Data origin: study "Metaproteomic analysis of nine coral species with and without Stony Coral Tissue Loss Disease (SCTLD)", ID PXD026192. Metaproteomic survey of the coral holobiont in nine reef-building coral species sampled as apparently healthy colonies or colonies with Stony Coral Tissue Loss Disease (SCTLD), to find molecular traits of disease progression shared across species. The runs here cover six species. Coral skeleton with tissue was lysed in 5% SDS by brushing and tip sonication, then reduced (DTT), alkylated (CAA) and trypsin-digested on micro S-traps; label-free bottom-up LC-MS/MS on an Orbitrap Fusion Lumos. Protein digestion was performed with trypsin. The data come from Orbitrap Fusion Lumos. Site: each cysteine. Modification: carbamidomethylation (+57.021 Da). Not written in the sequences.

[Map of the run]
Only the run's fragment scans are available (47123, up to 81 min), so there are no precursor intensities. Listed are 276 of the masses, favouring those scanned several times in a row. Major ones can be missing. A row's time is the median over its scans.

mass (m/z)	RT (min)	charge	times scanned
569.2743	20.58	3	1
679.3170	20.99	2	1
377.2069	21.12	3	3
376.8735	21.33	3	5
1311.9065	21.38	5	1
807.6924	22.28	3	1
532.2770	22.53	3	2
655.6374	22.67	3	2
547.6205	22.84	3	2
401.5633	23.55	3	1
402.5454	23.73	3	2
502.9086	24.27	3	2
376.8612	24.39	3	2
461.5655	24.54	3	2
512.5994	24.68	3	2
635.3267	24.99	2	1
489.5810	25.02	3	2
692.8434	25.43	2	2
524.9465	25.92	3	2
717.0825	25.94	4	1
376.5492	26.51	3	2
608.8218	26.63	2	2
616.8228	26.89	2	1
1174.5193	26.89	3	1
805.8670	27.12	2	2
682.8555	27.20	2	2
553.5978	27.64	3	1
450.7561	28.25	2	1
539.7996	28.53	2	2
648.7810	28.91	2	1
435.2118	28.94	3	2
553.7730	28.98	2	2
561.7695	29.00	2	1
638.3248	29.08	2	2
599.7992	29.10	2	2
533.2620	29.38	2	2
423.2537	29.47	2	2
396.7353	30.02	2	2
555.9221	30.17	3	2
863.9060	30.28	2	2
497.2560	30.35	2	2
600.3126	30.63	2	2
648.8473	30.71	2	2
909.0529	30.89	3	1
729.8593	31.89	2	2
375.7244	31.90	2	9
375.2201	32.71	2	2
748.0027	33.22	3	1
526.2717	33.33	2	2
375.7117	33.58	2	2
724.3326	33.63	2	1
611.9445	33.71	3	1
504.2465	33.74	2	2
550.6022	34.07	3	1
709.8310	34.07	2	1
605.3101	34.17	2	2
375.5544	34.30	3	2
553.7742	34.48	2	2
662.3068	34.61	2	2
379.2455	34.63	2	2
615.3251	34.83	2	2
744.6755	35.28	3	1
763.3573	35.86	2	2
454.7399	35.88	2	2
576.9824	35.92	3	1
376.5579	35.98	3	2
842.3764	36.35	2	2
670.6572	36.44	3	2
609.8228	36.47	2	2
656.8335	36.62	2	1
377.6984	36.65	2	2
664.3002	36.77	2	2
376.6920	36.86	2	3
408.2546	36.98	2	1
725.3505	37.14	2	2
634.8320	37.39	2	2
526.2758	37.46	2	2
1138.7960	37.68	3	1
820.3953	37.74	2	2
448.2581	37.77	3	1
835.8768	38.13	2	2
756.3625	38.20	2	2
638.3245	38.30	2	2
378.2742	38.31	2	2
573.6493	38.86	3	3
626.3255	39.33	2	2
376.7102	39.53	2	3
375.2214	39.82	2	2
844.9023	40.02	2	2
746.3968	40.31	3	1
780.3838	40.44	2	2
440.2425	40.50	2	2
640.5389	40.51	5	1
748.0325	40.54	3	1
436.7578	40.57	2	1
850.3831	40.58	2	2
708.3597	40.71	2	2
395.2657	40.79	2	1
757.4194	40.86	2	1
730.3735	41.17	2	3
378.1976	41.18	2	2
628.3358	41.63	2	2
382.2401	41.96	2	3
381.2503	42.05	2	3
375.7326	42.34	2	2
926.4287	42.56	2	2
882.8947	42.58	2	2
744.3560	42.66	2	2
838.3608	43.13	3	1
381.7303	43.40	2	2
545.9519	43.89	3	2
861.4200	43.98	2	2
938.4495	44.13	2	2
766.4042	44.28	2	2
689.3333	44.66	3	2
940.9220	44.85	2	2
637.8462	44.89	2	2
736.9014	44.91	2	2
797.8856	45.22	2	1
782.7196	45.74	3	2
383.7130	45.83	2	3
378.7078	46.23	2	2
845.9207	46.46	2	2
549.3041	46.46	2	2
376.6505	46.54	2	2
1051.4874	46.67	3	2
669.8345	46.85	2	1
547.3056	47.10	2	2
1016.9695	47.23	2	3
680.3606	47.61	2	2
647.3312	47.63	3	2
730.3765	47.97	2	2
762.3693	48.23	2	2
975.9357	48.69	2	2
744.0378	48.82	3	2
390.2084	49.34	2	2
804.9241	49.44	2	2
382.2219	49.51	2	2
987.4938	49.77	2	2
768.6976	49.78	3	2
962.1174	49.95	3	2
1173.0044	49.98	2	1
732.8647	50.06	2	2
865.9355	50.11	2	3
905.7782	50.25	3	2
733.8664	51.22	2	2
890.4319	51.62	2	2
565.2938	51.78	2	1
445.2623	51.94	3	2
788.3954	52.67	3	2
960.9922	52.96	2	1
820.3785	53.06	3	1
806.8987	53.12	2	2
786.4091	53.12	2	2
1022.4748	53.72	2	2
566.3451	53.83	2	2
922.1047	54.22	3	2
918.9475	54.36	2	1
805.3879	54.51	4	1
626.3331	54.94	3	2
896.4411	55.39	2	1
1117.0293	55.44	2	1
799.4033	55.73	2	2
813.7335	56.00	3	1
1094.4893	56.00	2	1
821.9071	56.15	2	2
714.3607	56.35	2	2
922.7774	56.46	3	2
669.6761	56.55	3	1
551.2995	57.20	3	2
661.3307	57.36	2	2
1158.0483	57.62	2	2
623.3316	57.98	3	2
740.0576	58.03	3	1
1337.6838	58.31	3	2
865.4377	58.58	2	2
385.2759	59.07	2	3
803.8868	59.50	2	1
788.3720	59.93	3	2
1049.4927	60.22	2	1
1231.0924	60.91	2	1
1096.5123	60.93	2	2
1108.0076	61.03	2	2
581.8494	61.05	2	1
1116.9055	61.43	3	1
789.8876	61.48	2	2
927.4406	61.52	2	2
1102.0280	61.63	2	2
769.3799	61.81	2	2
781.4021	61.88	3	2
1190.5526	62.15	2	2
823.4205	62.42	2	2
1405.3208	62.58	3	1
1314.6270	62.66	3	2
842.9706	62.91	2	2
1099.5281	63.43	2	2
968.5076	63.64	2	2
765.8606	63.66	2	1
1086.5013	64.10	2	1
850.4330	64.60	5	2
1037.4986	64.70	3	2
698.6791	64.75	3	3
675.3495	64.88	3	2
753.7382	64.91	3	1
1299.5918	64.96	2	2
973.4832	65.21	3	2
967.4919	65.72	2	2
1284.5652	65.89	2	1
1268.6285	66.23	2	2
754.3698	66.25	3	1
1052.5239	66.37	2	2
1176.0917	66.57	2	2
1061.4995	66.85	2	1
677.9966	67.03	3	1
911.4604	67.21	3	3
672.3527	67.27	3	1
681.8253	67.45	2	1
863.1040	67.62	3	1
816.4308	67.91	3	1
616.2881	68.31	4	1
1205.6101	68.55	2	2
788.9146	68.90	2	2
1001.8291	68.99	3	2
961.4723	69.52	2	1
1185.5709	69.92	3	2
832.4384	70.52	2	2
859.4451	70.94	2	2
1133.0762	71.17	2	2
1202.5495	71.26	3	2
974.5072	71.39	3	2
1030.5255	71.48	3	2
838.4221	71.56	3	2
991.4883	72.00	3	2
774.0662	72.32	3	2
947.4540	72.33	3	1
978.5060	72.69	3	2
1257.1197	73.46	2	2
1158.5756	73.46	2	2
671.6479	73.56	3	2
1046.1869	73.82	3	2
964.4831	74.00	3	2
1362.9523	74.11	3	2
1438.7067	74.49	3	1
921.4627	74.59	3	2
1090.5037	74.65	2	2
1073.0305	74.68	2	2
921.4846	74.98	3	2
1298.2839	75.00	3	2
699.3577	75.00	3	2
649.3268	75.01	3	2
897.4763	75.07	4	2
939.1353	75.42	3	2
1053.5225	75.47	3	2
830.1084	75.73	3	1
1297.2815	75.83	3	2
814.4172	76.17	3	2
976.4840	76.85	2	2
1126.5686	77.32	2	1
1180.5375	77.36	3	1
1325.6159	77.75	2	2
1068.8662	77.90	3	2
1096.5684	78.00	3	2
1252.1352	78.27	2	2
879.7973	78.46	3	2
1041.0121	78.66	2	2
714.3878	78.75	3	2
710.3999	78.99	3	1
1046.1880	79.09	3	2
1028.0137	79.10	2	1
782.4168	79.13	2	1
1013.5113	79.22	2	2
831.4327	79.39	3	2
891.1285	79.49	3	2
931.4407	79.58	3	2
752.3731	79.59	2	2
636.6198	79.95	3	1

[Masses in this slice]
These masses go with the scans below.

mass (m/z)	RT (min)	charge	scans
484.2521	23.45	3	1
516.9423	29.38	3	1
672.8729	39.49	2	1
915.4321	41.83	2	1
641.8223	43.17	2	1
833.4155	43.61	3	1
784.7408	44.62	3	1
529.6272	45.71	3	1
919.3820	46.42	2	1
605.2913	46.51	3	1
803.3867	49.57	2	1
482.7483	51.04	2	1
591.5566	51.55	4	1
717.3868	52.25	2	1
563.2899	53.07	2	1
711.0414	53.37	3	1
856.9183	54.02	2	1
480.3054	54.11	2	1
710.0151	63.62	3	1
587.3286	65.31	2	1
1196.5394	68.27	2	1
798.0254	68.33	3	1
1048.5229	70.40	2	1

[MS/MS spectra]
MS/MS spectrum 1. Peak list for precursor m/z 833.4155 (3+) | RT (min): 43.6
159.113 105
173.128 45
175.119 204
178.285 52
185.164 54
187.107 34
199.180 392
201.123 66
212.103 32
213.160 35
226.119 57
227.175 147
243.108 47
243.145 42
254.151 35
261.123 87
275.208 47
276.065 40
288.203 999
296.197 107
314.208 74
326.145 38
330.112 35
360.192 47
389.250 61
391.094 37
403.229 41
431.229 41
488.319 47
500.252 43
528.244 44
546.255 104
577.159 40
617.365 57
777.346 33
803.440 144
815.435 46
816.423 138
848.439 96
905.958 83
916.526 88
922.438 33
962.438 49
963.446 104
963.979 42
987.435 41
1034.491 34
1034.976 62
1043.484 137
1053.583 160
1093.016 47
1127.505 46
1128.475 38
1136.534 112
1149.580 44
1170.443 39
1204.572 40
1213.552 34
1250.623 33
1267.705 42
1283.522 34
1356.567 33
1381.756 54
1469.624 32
Ions assigned:
  275.208 y2 +KK
  389.250 y3 +N
  488.319 y4 +V
  617.365 y5 +E
  803.440 y6 +W
  916.526 y7 +L
  1053.583 y8 +H
  1267.705 y10 +TI
  1381.756 y11 +N
  848.439 y14++ +GEQ
  905.958 y15++ +D
  1043.484 y17++ +CD
  1093.016 y18++ +V
  1136.534 y19++ +S
  227.175 b2 +II
  314.208 b3 +S
  1034.976 y17-NH3++
  296.197 b3-H2O
  199.180 a2
  391.094 int. CDD
Suggested sequence: IISVCDDGEQNTIHLWEVNKK, secure

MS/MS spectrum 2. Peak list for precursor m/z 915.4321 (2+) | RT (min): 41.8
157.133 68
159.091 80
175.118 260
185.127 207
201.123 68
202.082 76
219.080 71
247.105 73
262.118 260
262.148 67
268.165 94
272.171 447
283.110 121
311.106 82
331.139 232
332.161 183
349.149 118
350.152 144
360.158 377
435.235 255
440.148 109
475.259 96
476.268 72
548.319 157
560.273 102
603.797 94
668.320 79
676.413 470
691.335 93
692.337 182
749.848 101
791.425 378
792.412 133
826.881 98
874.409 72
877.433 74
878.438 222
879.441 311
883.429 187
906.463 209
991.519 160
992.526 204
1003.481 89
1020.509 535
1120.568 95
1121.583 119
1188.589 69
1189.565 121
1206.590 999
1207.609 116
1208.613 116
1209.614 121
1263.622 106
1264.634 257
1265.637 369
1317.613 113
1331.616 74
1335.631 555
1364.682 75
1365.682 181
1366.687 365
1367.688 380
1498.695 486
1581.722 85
Ions assigned:
  175.118 y1 +R
  272.171 y2 +P
  435.235 y3 +Y
  548.319 y4 +L
  676.413 y5 +K
  906.463 y7 +DD
  1020.509 y8 +N
  1206.590 y9 +W
  603.797 y9++
  1335.631 y10 +E
  668.320 y10++
  1498.695 y11 +Y
  749.848 y11++
  185.127 b2 +LA
  332.161 b3 +M(ox)
  1003.481 y8-NH3
  1188.589 y9-H2O
  1189.565 y9-NH3
  1317.613 y10-H2O
  1581.722 y12-CH4SO
  268.165 b3-CH4SO
  560.273 b5-CH4SO
  1331.616 b11-CH4SO
  157.133 a2
  883.429 p-CH4SO++
  219.080 int. AM(ox)
  283.110 int. M(ox)Y-CO
  311.106 int. M(ox)Y
  440.148 int. M(ox)YE
  159.091 immonium W
Suggested sequence: LAM(ox)YEWNDDKLYPR, secure

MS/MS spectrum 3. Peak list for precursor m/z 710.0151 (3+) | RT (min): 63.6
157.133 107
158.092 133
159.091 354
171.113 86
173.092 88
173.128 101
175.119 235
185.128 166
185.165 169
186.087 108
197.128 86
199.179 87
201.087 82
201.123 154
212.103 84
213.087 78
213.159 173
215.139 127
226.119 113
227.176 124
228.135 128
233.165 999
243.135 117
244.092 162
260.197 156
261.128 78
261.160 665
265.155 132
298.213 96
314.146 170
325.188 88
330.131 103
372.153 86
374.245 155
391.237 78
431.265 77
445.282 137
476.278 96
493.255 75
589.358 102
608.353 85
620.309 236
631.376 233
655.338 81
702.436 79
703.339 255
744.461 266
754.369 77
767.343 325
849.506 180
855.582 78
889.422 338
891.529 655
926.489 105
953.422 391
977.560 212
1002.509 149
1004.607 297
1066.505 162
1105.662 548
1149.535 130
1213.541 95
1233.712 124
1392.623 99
Ions assigned:
  260.197 y2 +LK
  391.237 y3 +M
  620.309 y5 +ND
  767.343 y6 +M(ox)
  953.422 y7 +W
  1066.505 y8 +L
  1213.541 y9 +M(ox)
  261.160 b2 +FL
  374.245 b3 +L
  445.282 b4 +A
  889.422 y7-CH4SO
  1002.509 y8-CH4SO
  1392.623 y11-CH4SO
  233.165 a2
  298.213 int. LLA
  372.153 int. QDQ
  159.091 immonium W
Suggested sequence: FLLAVQDQM(ox)LWM(ox)NDMLK, secure

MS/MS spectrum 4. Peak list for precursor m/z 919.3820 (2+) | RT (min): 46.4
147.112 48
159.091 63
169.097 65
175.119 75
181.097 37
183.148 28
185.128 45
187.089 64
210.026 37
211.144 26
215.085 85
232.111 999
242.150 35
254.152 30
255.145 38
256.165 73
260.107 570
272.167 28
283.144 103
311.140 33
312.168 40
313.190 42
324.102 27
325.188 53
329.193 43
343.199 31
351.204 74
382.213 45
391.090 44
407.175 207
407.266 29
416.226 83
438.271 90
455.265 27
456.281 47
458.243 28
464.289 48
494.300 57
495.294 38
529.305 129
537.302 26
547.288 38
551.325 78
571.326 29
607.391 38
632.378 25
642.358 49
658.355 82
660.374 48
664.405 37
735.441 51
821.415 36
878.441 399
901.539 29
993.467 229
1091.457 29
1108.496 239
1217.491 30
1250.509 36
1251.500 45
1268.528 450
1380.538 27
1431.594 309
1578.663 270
Ions assigned:
  175.119 y1 +R
  272.167 y2 +P
  329.193 y3 +G
  416.226 y4 +S
  529.305 y5 +L
  658.355 y6 +E
  821.415 y7 +Y
  878.441 y8 +G
  993.467 y9 +D
  1108.496 y10 +D
  1268.528 y11 +C
  1431.594 y12 +Y
  1578.663 y13 +F
  260.107 b2 +CV
  407.175 b3 +F
  255.145 y2-NH3
  312.168 y3-NH3
  1091.457 y10-NH3
  1250.509 y11-H2O
  1251.500 y11-NH3
  232.111 a2
  283.144 int. FY-CO
  311.140 int. FY
  324.102 int. YC
  391.090 int. CDD
Suggested sequence: CVFYCDDGYELSGPR, secure

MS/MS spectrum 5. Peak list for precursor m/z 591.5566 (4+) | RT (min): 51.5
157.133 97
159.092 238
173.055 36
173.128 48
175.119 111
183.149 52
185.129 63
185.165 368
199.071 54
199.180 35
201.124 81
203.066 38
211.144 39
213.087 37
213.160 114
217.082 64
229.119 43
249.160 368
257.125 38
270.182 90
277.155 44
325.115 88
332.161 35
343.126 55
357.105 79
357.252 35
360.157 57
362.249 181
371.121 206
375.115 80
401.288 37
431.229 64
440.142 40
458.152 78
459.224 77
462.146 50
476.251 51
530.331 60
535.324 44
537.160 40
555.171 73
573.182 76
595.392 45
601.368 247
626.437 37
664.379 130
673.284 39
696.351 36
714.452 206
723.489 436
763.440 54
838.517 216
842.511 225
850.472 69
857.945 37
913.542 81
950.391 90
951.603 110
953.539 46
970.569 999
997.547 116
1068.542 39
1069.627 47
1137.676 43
Ions assigned:
  357.252 y3 +PIK
  626.437 y5 +LR
  723.489 y6 +P
  362.249 y6++
  838.517 y7 +D
  951.603 y8 +L
  1137.676 y9 +W
  857.945 y14++
  696.351 y17+++ +DEK
  277.155 b2 +YI
  249.160 a2
  159.092 immonium W
Suggested sequence: YIDEKDGQYNWLDPLRPIK, probable

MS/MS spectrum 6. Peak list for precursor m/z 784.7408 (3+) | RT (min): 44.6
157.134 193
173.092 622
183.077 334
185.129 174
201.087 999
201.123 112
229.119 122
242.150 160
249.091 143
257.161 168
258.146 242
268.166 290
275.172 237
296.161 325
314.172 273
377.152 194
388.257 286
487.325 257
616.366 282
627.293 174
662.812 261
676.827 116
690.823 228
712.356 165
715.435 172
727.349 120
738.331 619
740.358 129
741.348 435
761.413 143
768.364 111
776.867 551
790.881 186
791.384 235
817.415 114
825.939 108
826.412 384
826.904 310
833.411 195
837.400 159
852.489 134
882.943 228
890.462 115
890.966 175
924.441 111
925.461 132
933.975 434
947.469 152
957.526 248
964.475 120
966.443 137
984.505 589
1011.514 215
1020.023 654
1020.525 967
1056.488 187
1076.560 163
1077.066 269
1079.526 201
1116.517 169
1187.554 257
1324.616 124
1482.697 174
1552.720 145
Ions assigned:
  275.172 y2 +QK
  388.257 y3 +L
  487.325 y4 +V
  616.366 y5 +E
  715.435 y6 +V
  852.489 y7 +H
  761.413 y13++
  825.939 y14++ +E
  890.462 y15++ +E
  933.975 y16++ +S
  984.505 y17++ +T
  1020.023 y18++ +A
  1076.560 y19++ +I
  201.087 b2 +EA
  314.172 b3 +I
  257.161 y2-H2O
  258.146 y2-NH3
  817.415 y14-NH3++
  925.461 y16-NH3++
  1011.514 y18-NH3++
  183.077 b2-H2O
  296.161 b3-H2O
  1482.697 b14-H2O
  924.441 b17-H2O++
  173.092 a2
  157.134 int. AI-CO
  185.129 int. AI
  201.123 int. EV-CO
  229.119 int. EV
  242.150 int. LQ
  890.966 y15++ iso1
  1020.525 y18++ iso1
  1077.066 y19++ iso1
Suggested sequence: EAIATSEEVGRDLEHVEVLQK, secure

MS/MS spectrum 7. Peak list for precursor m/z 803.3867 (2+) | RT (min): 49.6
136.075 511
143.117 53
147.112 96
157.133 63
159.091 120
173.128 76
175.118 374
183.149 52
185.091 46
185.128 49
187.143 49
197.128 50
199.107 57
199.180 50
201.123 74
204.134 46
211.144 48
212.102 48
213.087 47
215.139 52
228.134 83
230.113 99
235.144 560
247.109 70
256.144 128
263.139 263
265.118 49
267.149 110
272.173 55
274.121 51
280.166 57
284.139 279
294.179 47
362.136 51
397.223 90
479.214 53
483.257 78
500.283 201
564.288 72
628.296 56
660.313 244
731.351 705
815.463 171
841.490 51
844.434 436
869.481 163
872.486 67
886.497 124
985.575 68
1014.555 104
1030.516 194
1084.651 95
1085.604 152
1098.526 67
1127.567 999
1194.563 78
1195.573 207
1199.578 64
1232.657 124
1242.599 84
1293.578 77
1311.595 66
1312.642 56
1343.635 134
Ions assigned:
  175.118 y1 +R
  500.283 y4 +PID
  660.313 y5 +C
  731.351 y6 +A
  844.434 y7 +I
  1030.516 y8 +W
  1127.567 y9 +P
  564.288 y9++
  1242.599 y10 +D
  1343.635 y11 +T
  263.139 b2 +VY
  479.214 b4 +TD
  483.257 y4-NH3
  235.144 a2
  157.133 int. IA-CO
  183.149 int. PI-CO
  185.091 int. DP-CO
  185.128 int. IA
  211.144 int. PI
  213.087 int. DP
  247.109 int. YT-H2O
  256.144 int. PW-CO
  265.118 int. YT
  284.139 int. PW
  397.223 int. PWI
  628.296 int. PWIAC
  136.075 immonium Y
  159.091 immonium W
Suggested sequence: VYTDPWIACPIDR, probable

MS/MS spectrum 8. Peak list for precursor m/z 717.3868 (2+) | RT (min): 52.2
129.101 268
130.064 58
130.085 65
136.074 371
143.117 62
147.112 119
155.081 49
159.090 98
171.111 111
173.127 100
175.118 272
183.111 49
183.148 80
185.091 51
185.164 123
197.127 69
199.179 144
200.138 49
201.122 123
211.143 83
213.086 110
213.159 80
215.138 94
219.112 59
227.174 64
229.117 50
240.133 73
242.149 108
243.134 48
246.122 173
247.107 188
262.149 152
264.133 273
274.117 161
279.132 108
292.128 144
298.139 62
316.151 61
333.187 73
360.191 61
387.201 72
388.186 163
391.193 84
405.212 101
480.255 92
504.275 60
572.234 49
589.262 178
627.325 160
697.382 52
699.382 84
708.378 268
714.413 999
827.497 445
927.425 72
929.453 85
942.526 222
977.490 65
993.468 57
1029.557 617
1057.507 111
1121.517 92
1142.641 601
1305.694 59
Ions assigned:
  175.118 y1 +R
  262.149 y2 +S
  391.193 y3 +E
  504.275 y4 +I
  714.413 y6 +PL
  827.497 y7 +I
  942.526 y8 +D
  1029.557 y9 +S
  1142.641 y10 +L
  1305.694 y11 +Y
  292.128 b2 +QY
  405.212 b3 +L
  697.382 y6-NH3
  274.117 b2-H2O
  387.201 b3-H2O
  388.186 b3-NH3
  589.262 b5-H2O
  264.133 a2
  708.378 p-H2O++
  173.127 int. LS-CO
  183.111 int. LS-H2O
  183.148 int. IP-CO
  199.179 int. LI-CO
  201.122 int. LS
  211.143 int. IP
  215.138 int. IE-CO
  227.174 int. LI
  229.117 int. DI
  243.134 int. IE
  298.139 int. LSD-H2O
  316.151 int. LSD
  136.074 immonium Y
Suggested sequence: QYLSDIPLIESR, secure

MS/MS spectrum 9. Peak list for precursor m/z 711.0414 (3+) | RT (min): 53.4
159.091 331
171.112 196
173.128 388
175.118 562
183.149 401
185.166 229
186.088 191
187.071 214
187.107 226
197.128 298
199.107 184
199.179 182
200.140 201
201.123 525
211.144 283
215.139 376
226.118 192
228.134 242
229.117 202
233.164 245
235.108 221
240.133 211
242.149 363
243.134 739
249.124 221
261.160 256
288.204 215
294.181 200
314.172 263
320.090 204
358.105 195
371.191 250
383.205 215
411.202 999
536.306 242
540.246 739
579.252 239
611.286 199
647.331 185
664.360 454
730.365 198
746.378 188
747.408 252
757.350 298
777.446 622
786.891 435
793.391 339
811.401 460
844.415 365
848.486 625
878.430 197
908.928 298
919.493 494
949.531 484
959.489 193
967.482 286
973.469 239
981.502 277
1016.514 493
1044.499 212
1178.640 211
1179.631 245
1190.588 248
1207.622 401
Ions assigned:
  294.181 y2 +FK
  536.306 y4 +EL
  664.360 y5 +Q
  777.446 y6 +I
  848.486 y7 +A
  949.531 y8 +T
  1207.622 y11 +GNS
  811.401 b7
  981.502 b9 +IG
  647.331 y5-NH3
  1190.588 y11-NH3
  793.391 b7-H2O
  371.191 int. IQE
Suggested sequence: LKM(ox)SSTFIGNSTAIQELFK, secure

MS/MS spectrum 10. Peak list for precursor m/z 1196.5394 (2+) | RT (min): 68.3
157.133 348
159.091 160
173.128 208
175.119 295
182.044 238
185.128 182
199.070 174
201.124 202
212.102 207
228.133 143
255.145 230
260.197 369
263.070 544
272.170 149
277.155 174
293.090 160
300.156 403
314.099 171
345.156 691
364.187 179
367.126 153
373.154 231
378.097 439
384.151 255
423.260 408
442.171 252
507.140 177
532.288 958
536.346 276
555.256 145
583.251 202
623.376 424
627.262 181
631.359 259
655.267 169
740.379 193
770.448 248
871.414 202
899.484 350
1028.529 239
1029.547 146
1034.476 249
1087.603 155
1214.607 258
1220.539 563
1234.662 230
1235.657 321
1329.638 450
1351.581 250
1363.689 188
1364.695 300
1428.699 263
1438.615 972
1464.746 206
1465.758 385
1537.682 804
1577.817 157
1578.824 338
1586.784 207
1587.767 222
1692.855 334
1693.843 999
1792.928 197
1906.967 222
Ions assigned:
  175.119 y1 +R
  740.379 y6
  871.414 y7 +M
  1034.476 y8 +Y
  1220.539 y10 +GE
  1351.581 y11 +M
  1438.615 y12 +S
  1537.682 y13 +V
  201.124 b2 +TV
  173.128 a2
  384.151 int. DPNG
Suggested sequence: TVDPNGDGVVSMGEYMAFM(ox)ISR, probable

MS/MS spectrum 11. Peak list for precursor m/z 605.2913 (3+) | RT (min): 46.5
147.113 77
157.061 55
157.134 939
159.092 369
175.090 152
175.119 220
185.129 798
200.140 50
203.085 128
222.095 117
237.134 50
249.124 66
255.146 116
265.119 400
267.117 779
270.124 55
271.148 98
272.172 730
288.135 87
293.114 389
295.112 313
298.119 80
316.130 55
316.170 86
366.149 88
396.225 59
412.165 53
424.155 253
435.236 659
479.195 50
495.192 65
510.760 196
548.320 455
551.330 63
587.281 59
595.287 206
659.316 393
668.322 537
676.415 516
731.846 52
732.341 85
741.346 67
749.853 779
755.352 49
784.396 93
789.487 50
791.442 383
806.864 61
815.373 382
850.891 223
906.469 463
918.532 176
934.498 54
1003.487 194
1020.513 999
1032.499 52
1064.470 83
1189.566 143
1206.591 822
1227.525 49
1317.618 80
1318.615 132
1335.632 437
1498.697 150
Relative to scan 2, this peptide measures about 16.00 Da lighter. Shared peaks include that scan's y5, y7, y8, y9, y10, y10++, y11 and y11++. Shifted by that mass: scan 2's b3 to 316.170.
Ions assigned:
  175.119 y1 +R
  272.172 y2 +P
  435.236 y3 +Y
  548.320 y4 +L
  676.415 y5 +K
  791.442 y6 +D
  396.225 y6++
  906.469 y7 +D
  1020.513 y8 +N
  510.760 y8++
  1206.591 y9 +W
  1335.632 y10 +E
  668.322 y10++
  1498.697 y11 +Y
  749.853 y11++
  815.373 y12++ +M
  850.891 y13++ +A
  185.129 b2 +LA
  316.170 b3 +M
  255.146 y2-NH3
  1003.487 y8-NH3
  1189.566 y9-NH3
  595.287 y9-NH3++
  1317.618 y10-H2O
  1318.615 y10-NH3
  659.316 y10-H2O++
  741.346 y11-NH3++
  806.864 y12-NH3++
  157.134 a2
  175.090 int. AM-CO
  203.085 int. AM
  265.119 int. YE-CO
  267.117 int. MY-CO
  288.135 int. EW-CO
  293.114 int. YE
  295.112 int. MY
  298.119 int. EW-H2O
  316.130 int. EW
  366.149 int. AMY
  424.155 int. MYE
  479.195 int. YEW
  495.192 int. AMYE
  159.092 immonium W
Suggested sequence: LAMYEWNDDKLYPR, secure

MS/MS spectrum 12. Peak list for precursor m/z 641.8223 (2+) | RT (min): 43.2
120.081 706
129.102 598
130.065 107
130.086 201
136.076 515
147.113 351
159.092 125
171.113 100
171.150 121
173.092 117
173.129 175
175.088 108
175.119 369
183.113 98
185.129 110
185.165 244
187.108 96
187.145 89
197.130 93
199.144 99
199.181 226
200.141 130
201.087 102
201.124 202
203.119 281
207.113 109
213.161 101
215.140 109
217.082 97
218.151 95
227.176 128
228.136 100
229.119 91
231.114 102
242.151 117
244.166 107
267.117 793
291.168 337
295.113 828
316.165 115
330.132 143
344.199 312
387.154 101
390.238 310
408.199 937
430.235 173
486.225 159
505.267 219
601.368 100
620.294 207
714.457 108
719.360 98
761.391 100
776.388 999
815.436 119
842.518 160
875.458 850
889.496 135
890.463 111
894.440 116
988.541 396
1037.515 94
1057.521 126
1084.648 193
Ions assigned:
  147.113 y1 +K
  291.168 y3 +GS
  390.238 y4 +V
  505.267 y5 +N(deam)
  620.294 y6 +D
  719.360 y7 +V
  776.388 y8 +G
  875.458 y9 +V
  988.541 y10 +L
  295.113 b2 +M(ox)F
  408.199 b3 +L
  129.102 y1-H2O
  130.086 y1-NH3
  231.114 b2-CH4SO
  344.199 b3-CH4SO
  267.117 a2
  185.165 int. LV-CO
  213.161 int. LV
  330.132 int. VDN(deam)
  387.154 int. GVDN(deam)
  120.081 immonium F
Suggested sequence: M(ox)FLVGVDN(deam)VGSK, secure

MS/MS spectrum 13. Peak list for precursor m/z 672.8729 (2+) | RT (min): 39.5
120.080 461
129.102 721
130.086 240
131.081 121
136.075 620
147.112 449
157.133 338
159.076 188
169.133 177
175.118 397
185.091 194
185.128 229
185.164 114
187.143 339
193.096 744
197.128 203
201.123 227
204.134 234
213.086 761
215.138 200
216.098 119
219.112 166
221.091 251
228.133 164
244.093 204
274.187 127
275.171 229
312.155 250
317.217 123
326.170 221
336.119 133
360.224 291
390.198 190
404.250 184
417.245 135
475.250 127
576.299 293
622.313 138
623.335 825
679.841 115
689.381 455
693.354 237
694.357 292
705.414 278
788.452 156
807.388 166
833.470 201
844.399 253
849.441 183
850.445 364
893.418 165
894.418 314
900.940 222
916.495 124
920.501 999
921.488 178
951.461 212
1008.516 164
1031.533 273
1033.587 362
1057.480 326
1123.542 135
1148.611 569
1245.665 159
Ions assigned:
  147.112 y1 +K
  317.217 y3 +GL
  404.250 y4 +S
  705.414 y7 +TTV
  833.470 y8 +Q
  1033.587 y10 +VT
  1148.611 y11 +D
  1245.665 y12 +P
  623.335 y12++
  197.128 b2 +VP
  312.155 b3 +D
  129.102 y1-H2O
  130.086 y1-NH3
  622.313 b6-H2O
  169.133 a2
Suggested sequence: VPDVTQTTVSGLK, secure

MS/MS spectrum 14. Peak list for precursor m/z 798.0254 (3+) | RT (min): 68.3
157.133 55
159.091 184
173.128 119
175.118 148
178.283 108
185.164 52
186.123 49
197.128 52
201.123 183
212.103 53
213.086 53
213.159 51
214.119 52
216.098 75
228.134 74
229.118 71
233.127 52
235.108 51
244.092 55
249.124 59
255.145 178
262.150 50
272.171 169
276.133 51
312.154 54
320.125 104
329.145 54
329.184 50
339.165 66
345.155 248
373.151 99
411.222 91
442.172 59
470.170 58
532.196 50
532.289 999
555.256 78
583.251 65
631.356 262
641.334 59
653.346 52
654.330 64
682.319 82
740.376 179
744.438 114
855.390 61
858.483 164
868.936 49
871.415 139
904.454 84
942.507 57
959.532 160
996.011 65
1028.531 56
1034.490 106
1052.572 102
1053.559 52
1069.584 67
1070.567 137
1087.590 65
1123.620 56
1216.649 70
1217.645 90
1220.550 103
The same neutral mass as scan 10, at another charge and at about the same time. Recurring here: that scan's b2, y1, y6, y7, y8 and y10.
Ions assigned:
  175.118 y1 +R
  262.150 y2 +S
  740.376 y6
  871.415 y7 +M
  1034.490 y8 +Y
  1220.550 y10 +GE
  201.123 b2 +TV
  855.390 b9
  173.128 a2
Suggested sequence: TVDPNGDGVVSMGEYMAFM(ox)ISR, favoured; alternatively TVDPNGDGVVSMGEYM(ox)AFMISR, outside chance
These differ only in where the modification sits.

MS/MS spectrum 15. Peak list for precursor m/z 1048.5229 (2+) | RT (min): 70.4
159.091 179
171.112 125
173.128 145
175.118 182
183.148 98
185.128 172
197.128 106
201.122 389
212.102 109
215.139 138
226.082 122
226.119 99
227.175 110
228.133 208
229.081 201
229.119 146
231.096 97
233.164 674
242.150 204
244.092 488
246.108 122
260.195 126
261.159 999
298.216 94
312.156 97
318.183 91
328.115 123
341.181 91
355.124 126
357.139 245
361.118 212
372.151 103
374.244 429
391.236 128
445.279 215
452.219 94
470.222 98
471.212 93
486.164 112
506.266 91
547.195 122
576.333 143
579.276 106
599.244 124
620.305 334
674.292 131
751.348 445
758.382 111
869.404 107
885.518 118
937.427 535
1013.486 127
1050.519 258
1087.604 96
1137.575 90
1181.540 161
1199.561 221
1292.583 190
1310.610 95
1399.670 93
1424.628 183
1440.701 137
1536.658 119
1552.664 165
Against scan 3, the neutral mass is about 31.99 Da lighter. Recurring here: scan 3's b2, b3, b4, y2, y3 and y5. Shifted by that mass: scan 3's y9 to 1181.540.
Ions assigned:
  260.195 y2 +LK
  391.236 y3 +M
  506.266 y4 +D
  620.305 y5 +N
  751.348 y6 +M
  937.427 y7 +W
  1050.519 y8 +L
  1181.540 y9 +M
  1424.628 y11 +DQ
  261.159 b2 +FL
  374.244 b3 +L
  445.279 b4 +A
  1292.583 y10-NH3
  233.164 a2
  171.112 int. AV
  185.128 int. LA
  227.175 int. LL
  228.133 int. VQ
  244.092 int. QD
  361.118 int. MND
  372.151 int. QDQ
  547.195 int. WMND
  159.091 immonium W
Suggested sequence: FLLAVQDQMLWMNDMLK, secure

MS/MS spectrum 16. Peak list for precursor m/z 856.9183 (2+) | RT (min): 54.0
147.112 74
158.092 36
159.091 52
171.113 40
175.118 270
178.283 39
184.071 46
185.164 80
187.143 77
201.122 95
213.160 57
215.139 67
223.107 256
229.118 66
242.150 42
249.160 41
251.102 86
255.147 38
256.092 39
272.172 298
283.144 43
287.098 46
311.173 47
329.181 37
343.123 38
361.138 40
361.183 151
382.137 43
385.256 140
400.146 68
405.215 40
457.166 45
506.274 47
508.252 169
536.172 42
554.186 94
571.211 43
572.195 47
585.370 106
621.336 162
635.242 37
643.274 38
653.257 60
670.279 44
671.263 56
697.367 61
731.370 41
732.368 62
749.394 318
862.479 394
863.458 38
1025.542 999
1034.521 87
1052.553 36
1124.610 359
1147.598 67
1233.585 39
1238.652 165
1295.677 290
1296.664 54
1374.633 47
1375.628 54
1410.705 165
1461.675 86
Ions assigned:
  175.118 y1 +R
  361.183 y3 +GE
  508.252 y4 +F
  621.336 y5 +L
  749.394 y6 +Q
  862.479 y7 +I
  1025.542 y8 +Y
  1124.610 y9 +V
  1238.652 y10 +N
  1295.677 y11 +G
  1410.705 y12 +D
  158.092 y1-NH3
  732.368 y6-NH3
  184.071 b3-H2O
  400.146 b5-H2O
  457.166 b6-H2O
  571.211 b7-H2O
  572.195 b7-NH3
  670.279 b8-H2O
  671.263 b8-NH3
  242.150 int. IQ
  287.098 int. DGN
  361.138 int. SGTD
  405.215 int. YIQ
Suggested sequence: GSGTDGNVYIQLFGER, secure

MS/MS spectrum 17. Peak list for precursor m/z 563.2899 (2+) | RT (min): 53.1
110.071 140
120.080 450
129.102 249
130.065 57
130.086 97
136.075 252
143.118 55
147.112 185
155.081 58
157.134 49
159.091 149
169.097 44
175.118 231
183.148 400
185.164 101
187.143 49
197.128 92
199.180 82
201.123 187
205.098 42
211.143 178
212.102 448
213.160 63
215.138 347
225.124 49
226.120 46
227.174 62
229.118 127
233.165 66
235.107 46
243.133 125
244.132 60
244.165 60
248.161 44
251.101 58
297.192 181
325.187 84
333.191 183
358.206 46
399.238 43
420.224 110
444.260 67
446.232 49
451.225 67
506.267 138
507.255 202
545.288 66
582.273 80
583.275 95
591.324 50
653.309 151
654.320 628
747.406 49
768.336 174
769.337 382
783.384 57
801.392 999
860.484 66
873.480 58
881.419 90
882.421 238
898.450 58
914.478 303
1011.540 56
Ions assigned:
  147.112 y1 +K
  333.191 y2 +W
  420.224 y3 +S
  507.255 y4 +S
  654.320 y5 +F
  801.392 y6 +F
  914.478 y7 +L
  506.267 y8++ +P
  212.102 b3 +GGP
  325.187 b4 +L
  129.102 y1-H2O
  130.086 y1-NH3
  783.384 y6-H2O
  297.192 a4
  155.081 int. GP
  183.148 int. PL-CO
  211.143 int. PL
  235.107 int. FS
  120.080 immonium F
  159.091 immonium W
Suggested sequence: GGPLFFSSWK, secure

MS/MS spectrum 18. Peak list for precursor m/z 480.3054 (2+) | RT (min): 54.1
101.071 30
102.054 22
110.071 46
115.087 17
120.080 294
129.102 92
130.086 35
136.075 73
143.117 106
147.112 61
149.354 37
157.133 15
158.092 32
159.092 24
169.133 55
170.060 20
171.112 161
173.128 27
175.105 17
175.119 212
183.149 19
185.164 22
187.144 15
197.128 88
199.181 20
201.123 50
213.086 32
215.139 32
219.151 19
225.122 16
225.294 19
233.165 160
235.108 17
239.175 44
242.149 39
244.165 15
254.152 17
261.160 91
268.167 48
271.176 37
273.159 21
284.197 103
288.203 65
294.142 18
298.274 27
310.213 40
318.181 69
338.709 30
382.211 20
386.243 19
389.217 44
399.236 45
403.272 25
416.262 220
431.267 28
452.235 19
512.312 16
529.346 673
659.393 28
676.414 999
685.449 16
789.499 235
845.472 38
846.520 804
Ions assigned:
  175.119 y1 +R
  288.203 y2 +L
  416.262 y3 +Q
  529.346 y4 +L
  676.414 y5 +F
  338.709 y5++
  789.499 y6 +L
  846.520 y7 +G
  171.112 b2 +LG
  284.197 b3 +L
  431.267 b4 +F
  158.092 y1-NH3
  271.176 y2-NH3
  399.236 y3-NH3
  659.393 y5-NH3
  143.117 a2
  403.272 a4
  233.165 int. LF-CO
  242.149 int. LQ
  261.160 int. LF
  318.181 int. GLF
  389.217 int. FLQ
  101.071 immonium Q
  120.080 immonium F
Suggested sequence: LGLFLQLR, secure

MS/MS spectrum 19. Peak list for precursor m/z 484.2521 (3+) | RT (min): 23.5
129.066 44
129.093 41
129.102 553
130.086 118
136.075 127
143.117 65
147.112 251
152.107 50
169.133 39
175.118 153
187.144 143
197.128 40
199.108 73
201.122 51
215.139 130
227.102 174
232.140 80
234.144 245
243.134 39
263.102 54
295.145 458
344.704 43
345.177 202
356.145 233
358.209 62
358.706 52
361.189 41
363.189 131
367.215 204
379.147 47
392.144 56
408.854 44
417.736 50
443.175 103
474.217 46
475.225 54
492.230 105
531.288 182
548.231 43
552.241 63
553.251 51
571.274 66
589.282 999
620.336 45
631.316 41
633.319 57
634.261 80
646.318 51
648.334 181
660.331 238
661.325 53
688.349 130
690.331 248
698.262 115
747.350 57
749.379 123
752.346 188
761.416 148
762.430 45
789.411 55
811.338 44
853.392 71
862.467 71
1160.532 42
Ions assigned:
  147.112 y1 +K
  234.144 y2 +S
  363.189 y3 +E
  492.230 y4 +E
  589.282 y5 +P
  295.145 y5++
  690.331 y6 +T
  129.102 b2++ +KK
  648.334 b5 +FDE
  761.416 b6 +L
  862.467 b7 +T
  130.086 y1-NH3
  345.177 y3-H2O
  474.217 y4-H2O
  571.274 y5-H2O
  620.336 a5
  187.144 int. LT-CO
  197.128 int. LT-H2O
  199.108 int. TP
  215.139 int. LT
  227.102 int. PE
  243.134 int. EL
  263.102 int. FD
  356.145 int. PEE
  392.144 int. FDE
  443.175 int. PEES
Suggested sequence: KKFDELTPEESK, secure

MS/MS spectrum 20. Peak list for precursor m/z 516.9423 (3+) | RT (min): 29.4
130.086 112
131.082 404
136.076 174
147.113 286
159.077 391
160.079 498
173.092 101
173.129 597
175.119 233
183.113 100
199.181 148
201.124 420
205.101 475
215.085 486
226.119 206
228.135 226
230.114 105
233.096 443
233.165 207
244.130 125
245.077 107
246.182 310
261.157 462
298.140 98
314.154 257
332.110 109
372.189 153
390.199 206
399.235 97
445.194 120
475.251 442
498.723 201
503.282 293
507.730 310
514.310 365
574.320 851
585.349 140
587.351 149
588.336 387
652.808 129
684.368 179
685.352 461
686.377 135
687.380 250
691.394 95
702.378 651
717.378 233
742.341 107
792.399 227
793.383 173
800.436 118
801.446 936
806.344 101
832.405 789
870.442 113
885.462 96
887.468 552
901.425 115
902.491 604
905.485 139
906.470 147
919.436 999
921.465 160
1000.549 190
Ions assigned:
  147.113 y1 +K
  261.157 y2 +N
  131.082 y2++
  390.199 y3 +E
  503.282 y4 +L
  574.320 y5 +A
  702.378 y6 +Q
  801.446 y7 +V
  902.491 y8 +T
  130.086 y1-NH3
  244.130 y2-NH3
  372.189 y3-H2O
  684.368 y6-H2O
  685.352 y6-NH3
  885.462 y8-NH3
Suggested sequence: ARNRM(ox)TVQALENK at M+2, favoured; alternatively ARN(deam)RM(ox)TVQALENK at M+1, outside chance
Either deamidation, or the instrument picked a heavier isotope.

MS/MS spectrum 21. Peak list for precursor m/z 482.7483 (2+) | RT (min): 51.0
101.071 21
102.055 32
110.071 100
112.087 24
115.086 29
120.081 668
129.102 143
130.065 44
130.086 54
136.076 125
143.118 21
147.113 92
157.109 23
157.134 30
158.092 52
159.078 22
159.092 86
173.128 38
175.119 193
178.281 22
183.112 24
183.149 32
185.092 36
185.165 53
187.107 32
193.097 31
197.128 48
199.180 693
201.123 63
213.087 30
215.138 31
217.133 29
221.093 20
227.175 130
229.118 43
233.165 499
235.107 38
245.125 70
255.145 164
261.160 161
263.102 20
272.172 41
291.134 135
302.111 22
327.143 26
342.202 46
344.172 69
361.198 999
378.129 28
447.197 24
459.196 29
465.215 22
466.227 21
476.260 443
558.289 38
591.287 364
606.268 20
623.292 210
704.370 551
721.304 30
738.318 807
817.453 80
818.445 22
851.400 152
Ions assigned:
  175.119 y1 +R
  361.198 y2 +W
  623.292 y4 +FD
  738.318 y5 +D
  851.400 y6 +I
  227.175 b2 +LI
  342.202 b3 +D
  157.109 y1-H2O
  158.092 y1-NH3
  344.172 y2-NH3
  459.196 y3-NH3
  606.268 y4-NH3
  199.180 a2
  201.123 int. ID-CO
  229.118 int. ID
  235.107 int. DF-CO
  263.102 int. DF
  302.111 int. DW
  378.129 int. DFD
  112.087 immonium R-NH3
  120.081 immonium F
  159.092 immonium W
Suggested sequence: LIDFDWR, uncertain; alternatively IIDFDWR, uncertain
The sequence fits with Ile and with Leu.

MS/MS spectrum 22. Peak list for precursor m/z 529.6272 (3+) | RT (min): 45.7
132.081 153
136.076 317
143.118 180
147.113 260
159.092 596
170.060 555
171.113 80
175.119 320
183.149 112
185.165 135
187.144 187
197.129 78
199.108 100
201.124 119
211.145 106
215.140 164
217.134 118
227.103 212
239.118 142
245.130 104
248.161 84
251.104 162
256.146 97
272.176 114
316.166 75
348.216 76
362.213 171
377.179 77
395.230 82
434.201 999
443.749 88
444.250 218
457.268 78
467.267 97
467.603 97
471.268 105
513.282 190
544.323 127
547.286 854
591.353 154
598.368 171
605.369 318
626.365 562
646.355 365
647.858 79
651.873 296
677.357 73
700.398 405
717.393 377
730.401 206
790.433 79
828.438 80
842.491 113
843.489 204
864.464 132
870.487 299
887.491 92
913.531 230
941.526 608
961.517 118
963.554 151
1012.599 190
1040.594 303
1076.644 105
Ions assigned:
  175.119 y1 +R
  377.179 y3 +SD
  434.201 y4 +G
  547.286 y5 +I
  646.355 y6 +V
  717.393 y7 +A
  864.464 y8 +F
  961.517 y9 +P
  513.282 b4
  626.365 b5 +L
  362.213 b6++ +P
  870.487 b7 +F
  941.526 b8 +A
  471.268 b8++
  1040.594 b9 +V
  598.368 a5
  842.491 a7
  913.531 a8
  1012.599 a9
  143.118 int. AV-CO
  171.113 int. AV
  183.149 int. LP-CO
  211.145 int. LP
  217.134 int. PF-CO
  245.130 int. PF
  316.166 int. PFA
Suggested sequence: IRDQLPFAVIGSDR, secure

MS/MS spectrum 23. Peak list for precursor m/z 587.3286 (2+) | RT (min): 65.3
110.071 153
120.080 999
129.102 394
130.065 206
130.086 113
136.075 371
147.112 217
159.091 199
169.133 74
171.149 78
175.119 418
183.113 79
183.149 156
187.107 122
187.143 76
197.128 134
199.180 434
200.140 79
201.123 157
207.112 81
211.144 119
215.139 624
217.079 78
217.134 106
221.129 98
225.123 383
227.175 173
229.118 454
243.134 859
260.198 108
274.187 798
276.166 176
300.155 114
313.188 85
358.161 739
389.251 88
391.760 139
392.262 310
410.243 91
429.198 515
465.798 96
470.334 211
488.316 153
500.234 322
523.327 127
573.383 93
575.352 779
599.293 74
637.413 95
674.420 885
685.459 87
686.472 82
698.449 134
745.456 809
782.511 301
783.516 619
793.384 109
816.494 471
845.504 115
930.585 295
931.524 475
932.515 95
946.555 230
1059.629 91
Ions assigned:
  175.119 y1 +R
  276.166 y2 +T
  389.251 y3 +L
  488.316 y4 +V
  575.352 y5 +S
  674.420 y6 +V
  745.456 y7 +A
  816.494 y8 +A
  931.524 y9 +D
  243.134 b2 +(ac)-SL
  358.161 b3 +D
  429.198 b4 +A
  500.234 b5 +A
  225.123 b2-H2O
  215.139 a2
  187.107 int. VS
  201.123 int. LD-CO
  229.118 int. LD
  300.155 int. LDA
Suggested sequence: (ac)-SLDAAVSVLTR, secure

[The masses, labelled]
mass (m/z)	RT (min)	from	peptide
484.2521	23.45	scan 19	KKFDELTPEESK
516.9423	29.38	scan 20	ARNRM(ox)TVQALENK at M+2 (uncertain)
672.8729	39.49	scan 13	VPDVTQTTVSGLK
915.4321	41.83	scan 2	LAM(ox)YEWNDDKLYPR
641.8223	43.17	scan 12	M(ox)FLVGVDN(deam)VGSK
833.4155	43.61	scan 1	IISVCDDGEQNTIHLWEVNKK
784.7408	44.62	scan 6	EAIATSEEVGRDLEHVEVLQK
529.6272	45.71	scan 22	IRDQLPFAVIGSDR
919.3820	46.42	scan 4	CVFYCDDGYELSGPR
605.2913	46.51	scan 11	LAMYEWNDDKLYPR
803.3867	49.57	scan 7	VYTDPWIACPIDR
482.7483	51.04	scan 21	LIDFDWR (only a guess)
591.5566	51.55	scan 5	YIDEKDGQYNWLDPLRPIK
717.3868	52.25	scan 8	QYLSDIPLIESR
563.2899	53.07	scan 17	GGPLFFSSWK
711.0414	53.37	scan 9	LKM(ox)SSTFIGNSTAIQELFK
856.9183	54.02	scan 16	GSGTDGNVYIQLFGER
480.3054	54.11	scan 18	LGLFLQLR
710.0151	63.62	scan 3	FLLAVQDQM(ox)LWM(ox)NDMLK
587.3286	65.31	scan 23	(ac)-SLDAAVSVLTR
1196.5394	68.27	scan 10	TVDPNGDGVVSMGEYMAFM(ox)ISR
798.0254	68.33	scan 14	TVDPNGDGVVSMGEYMAFM(ox)ISR (site uncertain)
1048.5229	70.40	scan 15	FLLAVQDQMLWMNDMLK